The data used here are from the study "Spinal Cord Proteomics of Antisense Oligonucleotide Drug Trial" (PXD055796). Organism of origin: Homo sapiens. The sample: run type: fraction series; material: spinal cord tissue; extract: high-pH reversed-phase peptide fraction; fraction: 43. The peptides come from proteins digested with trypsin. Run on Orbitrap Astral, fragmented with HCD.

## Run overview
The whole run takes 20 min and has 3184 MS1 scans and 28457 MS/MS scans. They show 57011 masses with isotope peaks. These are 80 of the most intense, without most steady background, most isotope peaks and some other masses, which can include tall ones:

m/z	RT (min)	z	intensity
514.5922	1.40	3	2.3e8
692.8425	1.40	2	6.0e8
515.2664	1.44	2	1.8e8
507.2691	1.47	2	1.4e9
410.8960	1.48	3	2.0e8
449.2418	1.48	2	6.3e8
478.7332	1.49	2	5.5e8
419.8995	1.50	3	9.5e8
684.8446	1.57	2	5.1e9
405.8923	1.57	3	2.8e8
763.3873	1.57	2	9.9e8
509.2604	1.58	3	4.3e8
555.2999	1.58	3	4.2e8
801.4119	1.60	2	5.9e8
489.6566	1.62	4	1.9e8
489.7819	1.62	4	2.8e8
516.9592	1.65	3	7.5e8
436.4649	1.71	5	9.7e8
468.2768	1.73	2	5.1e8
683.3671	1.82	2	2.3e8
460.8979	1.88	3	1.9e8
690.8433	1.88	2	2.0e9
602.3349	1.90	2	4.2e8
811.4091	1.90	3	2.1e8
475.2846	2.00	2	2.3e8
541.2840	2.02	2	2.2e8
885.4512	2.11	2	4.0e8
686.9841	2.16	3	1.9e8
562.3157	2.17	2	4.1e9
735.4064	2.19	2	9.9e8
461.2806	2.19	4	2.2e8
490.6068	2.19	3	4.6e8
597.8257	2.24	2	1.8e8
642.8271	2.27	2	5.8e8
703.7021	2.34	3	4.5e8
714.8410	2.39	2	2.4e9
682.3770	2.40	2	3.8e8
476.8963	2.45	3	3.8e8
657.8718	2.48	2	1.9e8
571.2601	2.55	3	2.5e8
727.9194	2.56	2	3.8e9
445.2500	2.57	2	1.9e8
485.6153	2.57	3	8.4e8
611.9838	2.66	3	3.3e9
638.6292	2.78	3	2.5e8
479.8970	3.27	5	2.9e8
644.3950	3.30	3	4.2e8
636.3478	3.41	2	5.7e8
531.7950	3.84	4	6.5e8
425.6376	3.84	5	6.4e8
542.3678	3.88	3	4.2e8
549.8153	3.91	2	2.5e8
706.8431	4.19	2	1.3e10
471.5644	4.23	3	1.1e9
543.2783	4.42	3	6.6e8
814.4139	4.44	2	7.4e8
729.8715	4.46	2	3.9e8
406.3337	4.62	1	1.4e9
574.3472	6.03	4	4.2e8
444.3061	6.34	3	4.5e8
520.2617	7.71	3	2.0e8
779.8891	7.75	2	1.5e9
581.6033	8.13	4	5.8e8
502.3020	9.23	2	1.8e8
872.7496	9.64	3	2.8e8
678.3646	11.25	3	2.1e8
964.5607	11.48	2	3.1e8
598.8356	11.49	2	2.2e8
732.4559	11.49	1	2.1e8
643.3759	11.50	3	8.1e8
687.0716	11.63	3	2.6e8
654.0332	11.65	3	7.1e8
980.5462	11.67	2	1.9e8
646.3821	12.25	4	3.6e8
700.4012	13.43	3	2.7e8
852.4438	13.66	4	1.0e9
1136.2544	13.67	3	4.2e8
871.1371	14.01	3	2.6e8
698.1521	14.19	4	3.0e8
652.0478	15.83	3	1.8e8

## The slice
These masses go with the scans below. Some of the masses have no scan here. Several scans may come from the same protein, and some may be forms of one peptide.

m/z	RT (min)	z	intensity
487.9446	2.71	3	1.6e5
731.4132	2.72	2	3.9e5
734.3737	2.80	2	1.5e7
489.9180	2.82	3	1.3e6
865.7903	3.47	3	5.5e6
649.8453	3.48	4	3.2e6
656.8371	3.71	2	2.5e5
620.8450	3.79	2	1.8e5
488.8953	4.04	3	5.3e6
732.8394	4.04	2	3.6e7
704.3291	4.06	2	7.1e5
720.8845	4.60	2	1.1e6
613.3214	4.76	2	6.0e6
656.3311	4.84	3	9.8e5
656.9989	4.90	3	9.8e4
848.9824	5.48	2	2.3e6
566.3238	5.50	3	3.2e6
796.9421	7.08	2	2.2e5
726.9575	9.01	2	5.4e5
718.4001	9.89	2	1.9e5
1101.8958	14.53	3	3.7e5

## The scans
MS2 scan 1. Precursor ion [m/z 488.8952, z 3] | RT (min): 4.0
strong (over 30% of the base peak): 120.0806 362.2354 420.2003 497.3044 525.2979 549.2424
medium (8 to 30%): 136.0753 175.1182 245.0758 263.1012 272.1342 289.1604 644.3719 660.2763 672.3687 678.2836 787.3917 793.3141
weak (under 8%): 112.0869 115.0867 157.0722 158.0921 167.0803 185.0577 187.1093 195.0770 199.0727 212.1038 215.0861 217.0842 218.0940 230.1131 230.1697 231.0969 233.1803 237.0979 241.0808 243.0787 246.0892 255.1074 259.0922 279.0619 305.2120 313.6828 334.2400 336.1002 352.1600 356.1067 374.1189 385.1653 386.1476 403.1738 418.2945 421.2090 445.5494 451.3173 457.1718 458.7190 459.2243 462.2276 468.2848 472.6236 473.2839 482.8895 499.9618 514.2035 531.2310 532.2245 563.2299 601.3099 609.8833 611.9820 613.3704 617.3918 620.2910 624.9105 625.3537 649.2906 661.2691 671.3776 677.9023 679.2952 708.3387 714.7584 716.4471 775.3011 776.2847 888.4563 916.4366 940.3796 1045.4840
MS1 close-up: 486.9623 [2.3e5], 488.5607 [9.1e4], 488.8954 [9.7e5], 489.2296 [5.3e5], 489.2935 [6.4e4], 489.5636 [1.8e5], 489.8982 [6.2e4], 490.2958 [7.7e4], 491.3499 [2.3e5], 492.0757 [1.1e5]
Putative peptide: [TMTpro]-GYFDEEMNR, 99%
Source protein: Plectin (PLEC, Q15149) (or a close relative)
Peak annotations: 112.09 immonium R-17 | 120.08 immonium F | 136.08 immonium Y | 158.09 y1-17 | 175.12 y1 | 218.09 internal MN-28 | 231.10 internal EE-28 | 241.08 internal EE-18 | 245.08 internal DE | 246.09 internal MN | 259.09 internal EE | 263.10 internal FD | 272.13 y2-17 | 289.16 y2 | 305.21 tag ion | 334.24 a1 | 356.11 internal DEE-18 | 362.24 b1 | 374.12 internal DEE | 403.17 y3-17 | 420.20 y3 | 482.89 p-18(3+) | 497.30 a2 | 525.30 b2 | 531.23 y4-18 | 549.24 y4 | 644.37 a3 | 660.28 y5-18 | 672.37 b3 | 678.28 y5 | 775.30 y6-18 | 776.28 y6-17 | 787.39 b4 | 793.31 y6 | 916.44 b5 | 940.38 y7 | 1045.48 b6

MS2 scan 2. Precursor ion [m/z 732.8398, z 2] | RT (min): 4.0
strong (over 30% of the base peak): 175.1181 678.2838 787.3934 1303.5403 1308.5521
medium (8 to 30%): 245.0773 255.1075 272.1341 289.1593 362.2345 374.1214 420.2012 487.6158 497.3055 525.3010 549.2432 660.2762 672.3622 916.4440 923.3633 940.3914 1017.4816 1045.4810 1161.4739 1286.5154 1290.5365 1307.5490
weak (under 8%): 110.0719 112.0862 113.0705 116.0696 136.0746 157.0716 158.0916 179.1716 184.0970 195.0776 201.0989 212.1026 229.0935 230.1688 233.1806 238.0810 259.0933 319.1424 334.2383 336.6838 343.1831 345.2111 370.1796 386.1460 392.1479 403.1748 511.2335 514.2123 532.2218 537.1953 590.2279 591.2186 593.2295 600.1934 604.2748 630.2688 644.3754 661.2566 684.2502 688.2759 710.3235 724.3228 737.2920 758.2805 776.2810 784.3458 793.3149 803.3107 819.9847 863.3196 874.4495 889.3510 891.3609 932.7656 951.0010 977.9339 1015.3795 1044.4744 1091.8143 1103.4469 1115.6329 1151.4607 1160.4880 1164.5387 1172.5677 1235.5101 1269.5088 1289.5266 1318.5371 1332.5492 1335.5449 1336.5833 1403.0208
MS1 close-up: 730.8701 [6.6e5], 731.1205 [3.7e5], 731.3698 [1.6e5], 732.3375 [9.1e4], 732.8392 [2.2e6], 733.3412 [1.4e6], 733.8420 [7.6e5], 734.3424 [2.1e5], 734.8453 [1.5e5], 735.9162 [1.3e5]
The same neutral mass as scan 1, in a different charge state and at about the same time. Shared peaks include that scan's b6, y1, y2, y3, y4, y5, y6 and y7.
Putative peptide: [TMTpro]-GYFDEEMNR, 99%
Source protein: Plectin (PLEC, Q15149) (or a close relative)
Peak annotations: 112.09 immonium R-17 | 136.07 immonium Y | 158.09 y1-17 | 175.12 y1 | 245.08 internal DE | 259.09 internal EE | 272.13 y2-17 | 289.16 y2 | 334.24 a1 | 362.23 b1 | 374.12 internal DEE | 403.17 y3-17 | 420.20 y3 | 497.31 a2 | 525.30 b2 | 532.22 y4-17 | 549.24 y4 | 644.38 a3 | 660.28 y5-18 | 661.26 y5-17 | 672.36 b3 | 678.28 y5 | 724.32 p-17(2+) | 776.28 y6-17 | 787.39 b4 | 793.31 y6 | 916.44 b5 | 923.36 y7-17 | 940.39 y7 | 1017.48 a6 | 1045.48 b6 | 1103.45 y8

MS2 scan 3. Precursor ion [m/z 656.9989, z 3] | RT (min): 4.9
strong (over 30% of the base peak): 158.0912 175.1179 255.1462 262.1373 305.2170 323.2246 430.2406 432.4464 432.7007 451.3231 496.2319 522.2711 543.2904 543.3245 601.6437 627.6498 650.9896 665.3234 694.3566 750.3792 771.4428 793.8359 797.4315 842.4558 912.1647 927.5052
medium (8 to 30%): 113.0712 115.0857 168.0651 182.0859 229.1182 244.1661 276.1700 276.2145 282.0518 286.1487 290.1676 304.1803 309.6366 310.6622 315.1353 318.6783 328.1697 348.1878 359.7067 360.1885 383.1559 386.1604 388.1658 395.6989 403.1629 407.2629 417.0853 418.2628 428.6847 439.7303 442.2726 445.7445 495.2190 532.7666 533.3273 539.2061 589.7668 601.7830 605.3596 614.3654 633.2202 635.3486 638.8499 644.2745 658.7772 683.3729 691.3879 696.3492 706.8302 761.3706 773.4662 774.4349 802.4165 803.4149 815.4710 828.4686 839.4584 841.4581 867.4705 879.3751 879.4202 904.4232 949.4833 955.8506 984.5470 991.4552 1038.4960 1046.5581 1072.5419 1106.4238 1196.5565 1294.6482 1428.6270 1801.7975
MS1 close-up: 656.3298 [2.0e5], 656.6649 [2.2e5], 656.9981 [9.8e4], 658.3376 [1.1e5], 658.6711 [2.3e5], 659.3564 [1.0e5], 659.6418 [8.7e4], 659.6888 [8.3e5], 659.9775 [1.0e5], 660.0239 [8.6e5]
Putative peptide: [TMTpro]-GC[Carbamidomethyl]LDEETSRALSAPR at M+3, 90%
Source protein: Plectin (PLEC, Q15149)
Peak annotations: 158.09 y1-17 | 175.12 y1 | 255.15 y2-17 | 305.22 tag ion | 430.24 y4 | 522.27 b2 | 543.32 y5 | 614.37 y6 | 635.35 b3 | 750.38 b4 | 879.42 b5 | 1196.56 b8

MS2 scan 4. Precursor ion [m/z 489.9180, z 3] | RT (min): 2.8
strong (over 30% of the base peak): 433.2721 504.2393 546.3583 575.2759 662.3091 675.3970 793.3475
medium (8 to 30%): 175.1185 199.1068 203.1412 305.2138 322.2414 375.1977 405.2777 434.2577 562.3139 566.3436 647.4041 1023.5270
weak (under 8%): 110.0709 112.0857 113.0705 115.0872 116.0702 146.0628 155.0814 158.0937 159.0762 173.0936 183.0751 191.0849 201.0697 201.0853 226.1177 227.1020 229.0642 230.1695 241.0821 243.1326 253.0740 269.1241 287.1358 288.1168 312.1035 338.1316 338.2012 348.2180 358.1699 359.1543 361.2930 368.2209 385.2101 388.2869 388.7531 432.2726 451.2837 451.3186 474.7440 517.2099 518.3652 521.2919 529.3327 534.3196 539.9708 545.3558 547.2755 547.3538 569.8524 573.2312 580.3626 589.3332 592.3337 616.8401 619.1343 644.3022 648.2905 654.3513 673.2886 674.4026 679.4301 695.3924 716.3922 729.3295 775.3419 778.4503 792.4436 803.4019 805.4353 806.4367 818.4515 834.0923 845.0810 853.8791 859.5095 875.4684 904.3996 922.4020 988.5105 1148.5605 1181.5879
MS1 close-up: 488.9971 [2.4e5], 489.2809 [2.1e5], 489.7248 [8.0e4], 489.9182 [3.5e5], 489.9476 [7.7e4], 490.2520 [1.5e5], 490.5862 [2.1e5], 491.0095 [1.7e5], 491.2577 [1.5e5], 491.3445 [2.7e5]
Putative peptide: [TMTpro]-QLEMSAEAER, 99%
Source protein: Plectin (PLEC, Q15149)
Peak annotations: 112.09 immonium R-17 | 158.09 y1-17 | 159.08 internal SA | 173.09 internal AE-28 | 175.12 y1 | 183.08 internal AE-18 | 201.09 internal AE | 243.13 internal LE | 287.14 y2-17 | 288.12 internal SAE | 305.21 tag ion | 358.17 y3-17 | 359.15 internal SAEA | 375.20 y3 | 405.28 a1 | 433.27 b1 | 504.24 y4 | 518.37 a2 | 529.33 b2-17 | 546.36 b2 | 575.28 y5 | 644.30 y6-18 | 647.40 a3 | 662.31 y6 | 675.40 b3 | 775.34 y7-18 | 793.35 y7 | 806.44 b4

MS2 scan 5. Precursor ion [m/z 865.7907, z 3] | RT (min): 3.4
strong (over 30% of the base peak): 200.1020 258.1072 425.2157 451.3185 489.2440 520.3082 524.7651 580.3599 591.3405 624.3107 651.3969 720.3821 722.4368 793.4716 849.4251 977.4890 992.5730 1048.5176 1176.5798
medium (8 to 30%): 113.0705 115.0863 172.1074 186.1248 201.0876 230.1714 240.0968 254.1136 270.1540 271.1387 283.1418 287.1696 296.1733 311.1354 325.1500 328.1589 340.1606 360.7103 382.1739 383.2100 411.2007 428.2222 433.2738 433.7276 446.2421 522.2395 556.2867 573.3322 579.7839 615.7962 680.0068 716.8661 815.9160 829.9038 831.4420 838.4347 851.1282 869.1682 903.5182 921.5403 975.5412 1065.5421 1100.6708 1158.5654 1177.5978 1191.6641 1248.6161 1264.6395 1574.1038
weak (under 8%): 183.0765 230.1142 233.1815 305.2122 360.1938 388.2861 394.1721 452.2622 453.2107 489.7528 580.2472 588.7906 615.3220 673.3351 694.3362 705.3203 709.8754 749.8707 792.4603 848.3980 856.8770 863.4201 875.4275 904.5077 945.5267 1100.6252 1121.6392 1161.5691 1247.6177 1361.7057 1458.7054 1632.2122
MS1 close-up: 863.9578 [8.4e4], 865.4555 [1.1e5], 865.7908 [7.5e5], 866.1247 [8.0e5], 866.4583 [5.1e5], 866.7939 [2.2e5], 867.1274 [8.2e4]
Putative peptide: [TMTpro]-QSAEEQAQARAQ[Deamidated]AQAAAEK[TMTpro], 50%; else [TMTpro]-QSAEEQAQARAQAQAAAEK[TMTpro] at M+1, 35%
Either deamidation, or the instrument picked a heavier isotope.
Source protein: Plectin (PLEC, Q15149)
Peak annotations, taking the likeliest candidate: 172.11 internal QA-28 | 183.08 internal AE-18 | 200.10 internal QA | 201.09 internal AE | 230.11 internal EQ-28 | 240.10 internal EQ-18 | 258.11 internal EQ | 271.14 internal AQA | 305.21 tag ion | 328.16 internal QAQ | 428.22 internal ARAQ[Deamidated] | 433.27 b1 | 451.32 y1 | 452.26 y6-18(2+) | 520.31 b2 | 573.33 b3-18 | 580.36 y2 | 591.34 b3 | 651.40 y3 | 720.38 b4 | 722.44 y4 | 793.47 y5 | 849.43 b5 | 903.52 y6-18 | 904.51 y6-17 | 921.54 y6 | 975.54 y7-17 | 977.49 b6 | 992.57 y7 | 1048.52 b7 | 1158.57 b8-18 | 1176.58 b8 | 1247.62 b9

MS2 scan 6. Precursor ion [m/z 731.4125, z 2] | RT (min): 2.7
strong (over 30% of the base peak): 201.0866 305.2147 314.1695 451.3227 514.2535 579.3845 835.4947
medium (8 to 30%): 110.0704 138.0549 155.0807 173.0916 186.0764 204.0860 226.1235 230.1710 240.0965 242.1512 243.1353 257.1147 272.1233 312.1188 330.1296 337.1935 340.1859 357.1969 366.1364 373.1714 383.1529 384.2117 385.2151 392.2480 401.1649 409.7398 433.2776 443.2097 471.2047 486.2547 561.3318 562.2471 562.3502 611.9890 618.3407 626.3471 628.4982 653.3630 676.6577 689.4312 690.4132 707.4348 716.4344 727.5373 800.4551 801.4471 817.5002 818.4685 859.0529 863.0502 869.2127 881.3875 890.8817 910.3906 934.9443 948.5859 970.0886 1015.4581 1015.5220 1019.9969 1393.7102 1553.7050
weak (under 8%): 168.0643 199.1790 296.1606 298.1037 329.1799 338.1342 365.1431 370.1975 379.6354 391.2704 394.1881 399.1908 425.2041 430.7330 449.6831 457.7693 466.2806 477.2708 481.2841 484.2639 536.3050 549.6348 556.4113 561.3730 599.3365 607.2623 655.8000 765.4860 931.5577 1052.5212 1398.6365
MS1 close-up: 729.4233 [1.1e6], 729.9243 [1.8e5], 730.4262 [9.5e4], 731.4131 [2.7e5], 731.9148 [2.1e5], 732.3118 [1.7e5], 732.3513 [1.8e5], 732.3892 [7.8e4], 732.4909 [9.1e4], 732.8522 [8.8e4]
Putative peptide: AEAELLQQQK[TMTpro], 99%
Source protein: Plectin (PLEC, Q15149)
Peak annotations: 173.09 a2 | 201.09 b2 | 272.12 b3 | 296.16 internal AEL-18 | 305.21 tag ion | 312.12 internal EAE-18 | 314.17 internal AEL | 330.13 internal EAE | 373.17 a4 | 383.15 b4-18 | 401.16 b4 | 443.21 internal EAEL | 451.32 y1 | 466.28 y5-17(2+) | 486.25 a5 | 514.25 b5 | 562.35 y2-17 | 579.38 y2 | 690.41 y3-17 | 707.43 y3 | 818.47 y4-17 | 835.49 y4 | 931.56 y5-17 | 948.59 y5

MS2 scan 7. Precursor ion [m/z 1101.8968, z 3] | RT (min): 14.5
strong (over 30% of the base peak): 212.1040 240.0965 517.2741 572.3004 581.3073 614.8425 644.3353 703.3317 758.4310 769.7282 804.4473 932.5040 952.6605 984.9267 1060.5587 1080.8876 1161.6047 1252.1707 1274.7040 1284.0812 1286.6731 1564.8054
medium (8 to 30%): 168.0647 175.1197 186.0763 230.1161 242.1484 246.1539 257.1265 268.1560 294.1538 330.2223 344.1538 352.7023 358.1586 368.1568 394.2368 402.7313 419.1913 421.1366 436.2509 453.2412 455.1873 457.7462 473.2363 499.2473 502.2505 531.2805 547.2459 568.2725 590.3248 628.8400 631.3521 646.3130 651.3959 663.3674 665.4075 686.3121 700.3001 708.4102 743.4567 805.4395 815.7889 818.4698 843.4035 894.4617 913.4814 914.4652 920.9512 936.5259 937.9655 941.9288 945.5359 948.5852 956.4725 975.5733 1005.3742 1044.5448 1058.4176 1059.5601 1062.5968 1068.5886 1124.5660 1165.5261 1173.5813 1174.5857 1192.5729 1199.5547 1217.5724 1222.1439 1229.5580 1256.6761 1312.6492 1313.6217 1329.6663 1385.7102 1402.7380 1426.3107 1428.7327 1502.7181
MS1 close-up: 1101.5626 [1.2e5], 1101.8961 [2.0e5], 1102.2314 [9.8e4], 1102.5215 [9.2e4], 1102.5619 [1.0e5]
Putative peptide: [TMTpro]-EQELQQTLQQEQSVLDQ[Deamidated]LRGEAEAAR at M+1, 75%; else [TMTpro]-EQELQQTLQQEQ[Deamidated]SVLDQLRGEAEAAR at M+1, 5%
Source protein: Plectin (PLEC, Q15149)
Peak annotations, taking the likeliest candidate: 175.12 y1 | 246.15 y2 | 358.16 internal LDQ[Deamidated] | 499.25 internal QELQ | 517.27 y5 | 646.31 y6 | 663.37 a3 | 686.31 y7-17 | 703.33 y7 | 804.45 b4 | 914.47 y24(3+) | 932.50 b5 | 1060.56 b6 | 1161.60 b7 | 1199.55 y11-17 | 1256.68 b8-18 | 1274.70 b8 | 1312.65 y12-17 | 1329.67 y12 | 1385.71 b9-17 | 1402.74 b9 | 1428.73 y13 | 1564.81 b25(2+)

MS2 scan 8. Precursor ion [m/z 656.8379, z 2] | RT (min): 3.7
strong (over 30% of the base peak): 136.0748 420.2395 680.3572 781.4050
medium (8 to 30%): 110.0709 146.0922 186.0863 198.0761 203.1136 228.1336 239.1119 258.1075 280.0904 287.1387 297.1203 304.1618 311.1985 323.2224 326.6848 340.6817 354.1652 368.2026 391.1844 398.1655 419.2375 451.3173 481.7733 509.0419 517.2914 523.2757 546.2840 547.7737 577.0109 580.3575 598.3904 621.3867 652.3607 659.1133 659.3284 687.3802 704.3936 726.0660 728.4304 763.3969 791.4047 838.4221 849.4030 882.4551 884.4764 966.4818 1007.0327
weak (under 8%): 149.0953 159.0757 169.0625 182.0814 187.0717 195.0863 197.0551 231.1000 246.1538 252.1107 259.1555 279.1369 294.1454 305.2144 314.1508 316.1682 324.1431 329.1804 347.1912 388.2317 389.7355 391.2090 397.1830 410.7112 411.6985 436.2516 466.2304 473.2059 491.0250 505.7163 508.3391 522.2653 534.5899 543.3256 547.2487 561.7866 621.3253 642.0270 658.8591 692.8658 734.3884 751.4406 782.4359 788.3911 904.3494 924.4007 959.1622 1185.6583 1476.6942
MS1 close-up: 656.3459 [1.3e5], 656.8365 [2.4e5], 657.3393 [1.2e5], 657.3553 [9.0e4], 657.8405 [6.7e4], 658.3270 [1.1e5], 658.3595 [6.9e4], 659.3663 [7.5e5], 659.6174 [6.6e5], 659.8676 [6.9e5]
Putative peptide: [TMTpro]-DPYTGQQIS, 99%
Source protein: Plectin (PLEC, Q15149) (or a close relative)
Peak annotations: 136.07 immonium Y | 305.21 tag ion | 329.18 y3-18 | 347.19 y3 | 420.24 b1 | 517.29 b2 | 547.25 internal PYTGQ | 652.36 a3 | 680.36 b3 | 763.40 b4-18 | 781.41 b4 | 838.42 b5 | 966.48 b6

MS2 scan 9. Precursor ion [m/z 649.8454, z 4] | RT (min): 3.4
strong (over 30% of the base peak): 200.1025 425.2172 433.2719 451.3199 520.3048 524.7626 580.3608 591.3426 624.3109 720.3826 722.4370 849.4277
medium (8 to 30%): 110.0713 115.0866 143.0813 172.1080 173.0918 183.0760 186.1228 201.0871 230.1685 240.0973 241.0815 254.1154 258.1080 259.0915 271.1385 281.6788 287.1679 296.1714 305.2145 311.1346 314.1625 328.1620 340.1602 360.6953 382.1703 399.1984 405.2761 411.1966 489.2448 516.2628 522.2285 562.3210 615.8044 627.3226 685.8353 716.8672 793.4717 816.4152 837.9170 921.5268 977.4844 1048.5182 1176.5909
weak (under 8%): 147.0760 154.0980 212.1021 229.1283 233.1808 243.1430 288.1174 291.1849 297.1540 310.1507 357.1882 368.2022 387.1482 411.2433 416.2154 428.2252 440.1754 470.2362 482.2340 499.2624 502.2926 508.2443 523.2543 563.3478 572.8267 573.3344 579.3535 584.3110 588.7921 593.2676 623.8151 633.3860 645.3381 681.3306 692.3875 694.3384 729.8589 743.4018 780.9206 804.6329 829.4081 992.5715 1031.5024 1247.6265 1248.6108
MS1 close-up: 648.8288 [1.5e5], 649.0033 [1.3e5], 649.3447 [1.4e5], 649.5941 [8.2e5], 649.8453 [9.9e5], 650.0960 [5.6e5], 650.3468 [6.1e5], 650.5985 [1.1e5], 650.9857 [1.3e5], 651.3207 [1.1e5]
Putative peptide: [TMTpro]-QSAEEQAQARAQ[Deamidated]AQAAAEK[TMTpro] at M+1, 85%
Source protein: Plectin (PLEC, Q15149)
Peak annotations: 115.09 internal AA-28 | 143.08 internal AA | 172.11 internal QA-28 | 173.09 internal AE-28 | 183.08 internal AE-18 | 200.10 internal QA | 201.09 internal AE | 240.10 internal EQ-18 | 241.08 internal EE-18 | 258.11 internal EQ | 259.09 internal EE | 271.14 internal AQA | 281.68 y2-18(2+) | 288.12 internal SAE | 305.21 tag ion | 328.16 internal QAQ | 357.19 internal RAQ[Deamidated] | 387.15 internal EEQ | 399.20 internal QAQA | 405.28 a1 | 428.23 internal ARAQ[Deamidated] | 433.27 b1 | 451.32 y1 | 502.29 b2-18 | 520.30 b2 | 563.35 a3 | 573.33 b3-18 | 580.36 y2 | 591.34 b3 | 633.39 y3-18 | 645.34 p-17(4+) | 692.39 a4 | 720.38 b4 | 722.44 y4 | 793.47 y5 | 829.41 b13-17(2+) | 837.92 b13(2+) | 849.43 b5 | 921.53 y6 | 977.48 b6 | 992.57 y7 | 1031.50 b7-17 | 1048.52 b7 | 1176.59 b8 | 1247.63 b9

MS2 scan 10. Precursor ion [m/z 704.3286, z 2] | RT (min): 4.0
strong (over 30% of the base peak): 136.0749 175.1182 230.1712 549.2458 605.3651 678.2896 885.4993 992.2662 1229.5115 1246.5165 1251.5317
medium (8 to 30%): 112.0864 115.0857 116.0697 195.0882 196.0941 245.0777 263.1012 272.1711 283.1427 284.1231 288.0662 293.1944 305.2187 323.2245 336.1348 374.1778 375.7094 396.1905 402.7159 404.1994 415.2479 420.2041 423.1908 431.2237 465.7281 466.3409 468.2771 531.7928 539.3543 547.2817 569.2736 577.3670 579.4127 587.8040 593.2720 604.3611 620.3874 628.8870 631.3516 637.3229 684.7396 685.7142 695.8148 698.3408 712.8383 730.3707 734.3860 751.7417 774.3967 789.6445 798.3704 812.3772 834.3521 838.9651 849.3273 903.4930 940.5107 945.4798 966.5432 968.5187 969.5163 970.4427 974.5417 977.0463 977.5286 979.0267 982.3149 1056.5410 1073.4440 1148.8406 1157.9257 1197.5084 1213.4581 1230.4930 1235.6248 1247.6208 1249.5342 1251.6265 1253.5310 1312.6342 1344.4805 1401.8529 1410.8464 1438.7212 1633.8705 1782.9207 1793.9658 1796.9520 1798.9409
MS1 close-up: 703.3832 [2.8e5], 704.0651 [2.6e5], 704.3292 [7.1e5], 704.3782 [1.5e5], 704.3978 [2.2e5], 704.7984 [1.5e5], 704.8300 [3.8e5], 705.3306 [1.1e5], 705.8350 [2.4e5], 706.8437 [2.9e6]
Against scan 1, this peptide measures about 57.02 Da lighter. The two peak together, so the shorter may have broken off the longer in the ion source. The peaks in common include that scan's y1, y3, y4 and y5. Moved by the same mass: that scan's b2 to 468.28 (b1 here), b4 to 730.37 (b3 here).
Putative peptide: [TMTpro]-YFDEEMNR, 95%
Source protein: Plectin (PLEC, Q15149) (or a close relative)
Peak annotations: 112.09 immonium R-17 | 136.07 immonium Y | 175.12 y1 | 420.20 y3 | 468.28 b1 | 549.25 y4 | 678.29 y5 | 695.81 p-17(2+) | 730.37 b3 | 970.44 b5-18

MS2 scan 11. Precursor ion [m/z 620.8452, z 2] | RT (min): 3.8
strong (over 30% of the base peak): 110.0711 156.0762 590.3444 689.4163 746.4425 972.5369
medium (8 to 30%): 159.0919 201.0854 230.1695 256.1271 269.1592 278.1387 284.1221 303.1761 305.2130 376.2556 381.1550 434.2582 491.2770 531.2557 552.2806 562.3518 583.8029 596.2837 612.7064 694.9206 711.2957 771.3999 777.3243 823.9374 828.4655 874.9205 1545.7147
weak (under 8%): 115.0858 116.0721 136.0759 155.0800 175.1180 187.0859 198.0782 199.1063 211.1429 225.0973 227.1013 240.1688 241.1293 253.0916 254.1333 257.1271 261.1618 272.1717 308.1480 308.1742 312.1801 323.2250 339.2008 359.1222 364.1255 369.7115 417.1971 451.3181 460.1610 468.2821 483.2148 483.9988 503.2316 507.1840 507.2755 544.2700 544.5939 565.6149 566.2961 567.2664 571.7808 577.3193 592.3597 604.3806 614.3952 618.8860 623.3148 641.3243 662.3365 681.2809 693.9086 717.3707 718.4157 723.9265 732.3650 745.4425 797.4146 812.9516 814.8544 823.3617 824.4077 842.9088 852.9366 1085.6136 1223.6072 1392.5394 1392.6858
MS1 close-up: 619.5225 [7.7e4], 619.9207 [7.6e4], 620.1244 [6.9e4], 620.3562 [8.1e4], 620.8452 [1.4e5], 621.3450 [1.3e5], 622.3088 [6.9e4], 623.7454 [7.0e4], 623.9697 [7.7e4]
Putative peptide: [TMTpro]-EGVVGPELH, 99%
Source protein: Plectin (PLEC, Q15149)
Peak annotations: 110.07 immonium H | 156.08 y1 | 269.16 y2 | 284.12 internal GPE | 305.21 tag ion | 434.26 b1 | 491.28 b2 | 552.28 y5 | 562.35 a3 | 590.34 b3 | 689.42 b4 | 746.44 b5 | 972.54 b7 | 1085.61 b8

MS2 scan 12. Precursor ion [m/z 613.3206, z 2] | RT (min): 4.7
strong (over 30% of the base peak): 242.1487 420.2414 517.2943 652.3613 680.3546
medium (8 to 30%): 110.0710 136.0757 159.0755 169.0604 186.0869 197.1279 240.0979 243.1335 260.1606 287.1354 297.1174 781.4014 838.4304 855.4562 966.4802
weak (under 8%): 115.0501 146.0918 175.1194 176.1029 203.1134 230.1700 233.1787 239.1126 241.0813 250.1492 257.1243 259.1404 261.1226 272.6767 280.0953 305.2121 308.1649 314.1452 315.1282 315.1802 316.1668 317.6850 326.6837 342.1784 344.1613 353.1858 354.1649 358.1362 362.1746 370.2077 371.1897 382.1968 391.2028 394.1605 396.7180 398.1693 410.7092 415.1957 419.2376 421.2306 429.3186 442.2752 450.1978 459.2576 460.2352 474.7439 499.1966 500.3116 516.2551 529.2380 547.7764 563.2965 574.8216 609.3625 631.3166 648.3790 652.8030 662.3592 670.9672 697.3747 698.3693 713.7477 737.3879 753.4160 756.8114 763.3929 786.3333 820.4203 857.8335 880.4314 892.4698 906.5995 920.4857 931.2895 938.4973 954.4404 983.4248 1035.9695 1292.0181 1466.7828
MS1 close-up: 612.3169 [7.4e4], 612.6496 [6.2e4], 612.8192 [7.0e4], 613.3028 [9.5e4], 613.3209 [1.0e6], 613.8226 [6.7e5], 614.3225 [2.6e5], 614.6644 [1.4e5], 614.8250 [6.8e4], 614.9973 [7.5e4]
Compared with scan 8, this peptide measures about 87.03 Da lighter. Shared peaks include scan 8's b1, b2, b3, b4, b5 and b6. Shifted by that mass: scan 8's y3 to 260.16 (y2 here).
Putative peptide: [TMTpro]-DPYTGQQI, 99%
Source protein: Plectin (PLEC, Q15149) (or a close relative)
Peak annotations: 136.08 immonium Y | 159.08 internal TG | 186.09 internal GQ | 242.15 y2-18 | 243.13 y2-17 | 257.12 internal QQ | 260.16 y2 | 261.12 internal PY | 287.14 internal TGQ | 305.21 tag ion | 314.15 internal GQQ | 370.21 y3-18 | 371.19 y3-17 | 415.20 internal TGQQ | 420.24 b1 | 450.20 internal YTGQ | 517.29 b2 | 652.36 a3 | 662.36 b3-18 | 680.35 b3 | 763.39 b4-18 | 781.40 b4 | 820.42 b5-18 | 838.43 b5 | 966.48 b6

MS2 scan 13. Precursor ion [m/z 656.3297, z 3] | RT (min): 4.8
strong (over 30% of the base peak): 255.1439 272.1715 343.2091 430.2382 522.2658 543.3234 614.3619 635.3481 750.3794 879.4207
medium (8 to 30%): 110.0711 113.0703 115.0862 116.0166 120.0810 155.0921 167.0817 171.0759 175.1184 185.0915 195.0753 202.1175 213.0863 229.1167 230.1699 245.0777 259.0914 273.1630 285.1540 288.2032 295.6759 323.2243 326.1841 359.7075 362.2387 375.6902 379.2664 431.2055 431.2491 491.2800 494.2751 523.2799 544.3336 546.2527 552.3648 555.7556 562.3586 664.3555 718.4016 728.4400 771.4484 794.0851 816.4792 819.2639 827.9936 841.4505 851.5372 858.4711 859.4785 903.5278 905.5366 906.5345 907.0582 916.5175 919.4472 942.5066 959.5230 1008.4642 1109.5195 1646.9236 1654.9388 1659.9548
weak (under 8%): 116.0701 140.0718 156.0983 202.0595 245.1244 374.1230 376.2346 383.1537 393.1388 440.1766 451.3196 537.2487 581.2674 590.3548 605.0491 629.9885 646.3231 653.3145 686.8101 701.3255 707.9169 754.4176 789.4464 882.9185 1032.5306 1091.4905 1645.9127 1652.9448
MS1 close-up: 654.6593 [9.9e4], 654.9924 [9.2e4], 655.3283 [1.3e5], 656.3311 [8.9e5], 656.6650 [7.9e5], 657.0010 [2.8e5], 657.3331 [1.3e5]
Putative peptide: [TMTpro]-GC[Carbamidomethyl]LDEETSR[Deamidated]ALSAPR, 90%
Source protein: Plectin (PLEC, Q15149)
Peak annotations: 175.12 y1 | 229.12 internal LD | 245.08 internal DE | 245.12 internal SR[Deamidated] | 255.14 y2-17 | 259.09 internal EE | 272.17 y2 | 326.18 y3-17 | 343.21 y3 | 362.24 b1 | 430.24 y4 | 494.28 a2 | 522.27 b2 | 543.32 y5 | 614.36 y6 | 635.35 b3 | 750.38 b4 | 754.42 y7-17 | 771.45 y7 | 841.45 y8-17 | 858.47 y8 | 859.48 y8 M+1 | 879.42 b5 | 942.51 y9-17 | 959.52 y9 | 1008.46 b6 | 1091.49 b7-18 | 1109.52 b7

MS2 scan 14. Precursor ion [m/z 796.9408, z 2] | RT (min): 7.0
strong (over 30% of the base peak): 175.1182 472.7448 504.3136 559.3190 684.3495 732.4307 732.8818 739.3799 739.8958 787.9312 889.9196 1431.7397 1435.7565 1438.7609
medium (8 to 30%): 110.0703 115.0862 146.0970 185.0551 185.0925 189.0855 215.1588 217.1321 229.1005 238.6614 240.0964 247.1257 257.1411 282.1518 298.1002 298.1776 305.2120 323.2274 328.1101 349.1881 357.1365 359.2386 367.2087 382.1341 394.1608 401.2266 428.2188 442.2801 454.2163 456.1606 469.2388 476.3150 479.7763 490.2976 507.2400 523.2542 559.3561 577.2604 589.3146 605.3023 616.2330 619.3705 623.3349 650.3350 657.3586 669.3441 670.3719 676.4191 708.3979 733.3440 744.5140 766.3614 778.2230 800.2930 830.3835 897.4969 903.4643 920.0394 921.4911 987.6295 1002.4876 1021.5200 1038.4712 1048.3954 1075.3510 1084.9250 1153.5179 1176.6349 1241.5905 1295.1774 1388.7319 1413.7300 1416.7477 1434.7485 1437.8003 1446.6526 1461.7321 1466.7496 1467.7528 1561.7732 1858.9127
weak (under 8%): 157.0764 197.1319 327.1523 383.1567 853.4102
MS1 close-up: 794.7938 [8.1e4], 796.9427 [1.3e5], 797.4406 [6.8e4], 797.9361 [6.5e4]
Putative peptide: unassigned

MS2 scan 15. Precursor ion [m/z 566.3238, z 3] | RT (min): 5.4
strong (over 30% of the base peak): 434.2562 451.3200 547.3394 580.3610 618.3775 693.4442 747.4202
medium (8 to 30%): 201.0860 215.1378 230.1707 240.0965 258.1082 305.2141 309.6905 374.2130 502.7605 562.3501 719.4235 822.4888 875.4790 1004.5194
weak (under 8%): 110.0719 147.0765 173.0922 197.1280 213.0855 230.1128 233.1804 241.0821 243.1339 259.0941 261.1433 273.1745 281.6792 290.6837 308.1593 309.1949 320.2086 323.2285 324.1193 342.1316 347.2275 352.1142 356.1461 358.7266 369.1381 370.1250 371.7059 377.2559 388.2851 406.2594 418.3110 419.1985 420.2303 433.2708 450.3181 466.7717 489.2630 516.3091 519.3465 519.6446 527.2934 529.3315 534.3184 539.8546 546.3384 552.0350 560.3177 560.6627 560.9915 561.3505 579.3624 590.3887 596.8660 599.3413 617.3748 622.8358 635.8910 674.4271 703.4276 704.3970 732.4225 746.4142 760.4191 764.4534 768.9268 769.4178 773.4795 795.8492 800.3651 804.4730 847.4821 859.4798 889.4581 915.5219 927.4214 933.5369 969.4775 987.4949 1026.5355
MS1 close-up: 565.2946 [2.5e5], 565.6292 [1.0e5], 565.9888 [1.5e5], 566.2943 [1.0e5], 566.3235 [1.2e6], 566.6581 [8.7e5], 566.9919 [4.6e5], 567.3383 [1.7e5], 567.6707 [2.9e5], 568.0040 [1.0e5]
Putative peptide: [TMTpro]-ELAEQELEK[TMTpro], 99%
Source protein: Plectin (PLEC, Q15149)
Peak annotations: 173.09 internal AE-28 | 201.09 internal AE | 215.14 internal EL-28 | 230.11 internal EQ-28 | 240.10 internal EQ-18 | 243.13 internal EL | 258.11 internal EQ | 281.68 y2-18(2+) | 290.68 y2(2+) | 305.21 tag ion | 347.23 y3(2+) | 406.26 a1 | 434.26 b1 | 451.32 y1 | 466.77 y5-18(2+) | 519.35 a2 | 529.33 b2-18 | 547.34 b2 | 560.32 p-18(3+) | 562.35 y2-18 | 580.36 y2 | 618.38 b3 | 693.44 y3 | 719.42 a4 | 747.42 b4 | 804.47 y4-18 | 822.49 y4 | 847.48 a5 | 875.48 b5 | 987.49 b6-17 | 1004.52 b6

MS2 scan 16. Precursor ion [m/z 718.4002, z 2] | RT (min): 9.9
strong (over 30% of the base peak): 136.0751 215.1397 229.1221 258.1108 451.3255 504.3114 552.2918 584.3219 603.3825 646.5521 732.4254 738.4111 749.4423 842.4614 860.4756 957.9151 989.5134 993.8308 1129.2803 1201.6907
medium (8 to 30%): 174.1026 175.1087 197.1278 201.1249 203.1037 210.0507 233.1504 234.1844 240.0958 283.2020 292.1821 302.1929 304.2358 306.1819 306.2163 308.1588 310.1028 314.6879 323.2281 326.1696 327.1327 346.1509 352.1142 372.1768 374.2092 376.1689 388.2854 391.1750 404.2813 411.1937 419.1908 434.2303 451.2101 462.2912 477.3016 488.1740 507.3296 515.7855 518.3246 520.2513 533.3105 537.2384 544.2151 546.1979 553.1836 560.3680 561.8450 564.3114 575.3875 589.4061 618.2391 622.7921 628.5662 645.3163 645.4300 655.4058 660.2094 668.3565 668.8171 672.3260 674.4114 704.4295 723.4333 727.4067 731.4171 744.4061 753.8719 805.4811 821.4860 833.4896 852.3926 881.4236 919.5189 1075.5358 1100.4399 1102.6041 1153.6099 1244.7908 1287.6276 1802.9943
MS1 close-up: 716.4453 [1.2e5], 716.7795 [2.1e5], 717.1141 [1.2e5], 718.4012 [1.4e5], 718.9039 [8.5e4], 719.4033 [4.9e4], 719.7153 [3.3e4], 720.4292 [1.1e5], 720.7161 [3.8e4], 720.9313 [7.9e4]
Putative peptide: [TMTpro]-AQVEQELTTL, 99%
Source protein: Plectin (PLEC, Q15149)
Peak annotations: 215.14 y2-18 | 233.15 y2 | 504.31 b2 | 575.39 a3 | 603.38 b3 | 704.43 a4 | 732.43 b4 | 842.46 b5-18 | 860.48 b5 | 989.51 b6 | 1102.60 b7

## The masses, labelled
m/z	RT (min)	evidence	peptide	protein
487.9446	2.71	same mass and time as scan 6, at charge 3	AEAELLQQQK[TMTpro]	PLEC
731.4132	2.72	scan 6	AEAELLQQQK[TMTpro]	PLEC
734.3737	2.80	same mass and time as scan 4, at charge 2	[TMTpro]-QLEMSAEAER	PLEC
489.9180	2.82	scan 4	[TMTpro]-QLEMSAEAER	PLEC
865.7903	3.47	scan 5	[TMTpro]-QSAEEQAQARAQ[Deamidated]AQAAAEK[TMTpro] (uncertain)	PLEC
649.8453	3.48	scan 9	[TMTpro]-QSAEEQAQARAQ[Deamidated]AQAAAEK[TMTpro] at M+1	PLEC
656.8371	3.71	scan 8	[TMTpro]-DPYTGQQIS	PLEC (or a close relative)
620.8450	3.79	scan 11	[TMTpro]-EGVVGPELH	PLEC
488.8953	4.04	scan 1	[TMTpro]-GYFDEEMNR	PLEC (or a close relative)
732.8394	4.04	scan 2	[TMTpro]-GYFDEEMNR	PLEC (or a close relative)
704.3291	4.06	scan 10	[TMTpro]-YFDEEMNR	PLEC (or a close relative)
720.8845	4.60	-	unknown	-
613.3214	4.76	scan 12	[TMTpro]-DPYTGQQI	PLEC (or a close relative)
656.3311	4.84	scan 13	[TMTpro]-GC[Carbamidomethyl]LDEETSR[Deamidated]ALSAPR	PLEC
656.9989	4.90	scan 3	[TMTpro]-GC[Carbamidomethyl]LDEETSRALSAPR at M+3	PLEC
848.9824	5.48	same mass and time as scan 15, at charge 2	[TMTpro]-ELAEQELEK[TMTpro]	PLEC
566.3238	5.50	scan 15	[TMTpro]-ELAEQELEK[TMTpro]	PLEC
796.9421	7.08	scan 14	unknown	-
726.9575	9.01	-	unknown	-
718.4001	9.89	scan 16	[TMTpro]-AQVEQELTTL	PLEC
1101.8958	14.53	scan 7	[TMTpro]-EQELQQTLQQEQSVLDQ[Deamidated]LRGEAEAAR at M+1 (uncertain)	PLEC

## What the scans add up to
- Scans 1, 2, 3, 4, 5, 6, 7, 8, 9, 10, 11, 12, 13, 15 and 16: 12 peptides of Plectin (PLEC, Q15149). These scans cover residues 1825-1833, 2199-2224, 2256-2274, 2319-2328, 2464-2473, 2512-2521, 2893-2901, 2916-2924, 2970-2978 and 3298-3312 of its 4684 residues. 4 of the peptides could also come from a close relative.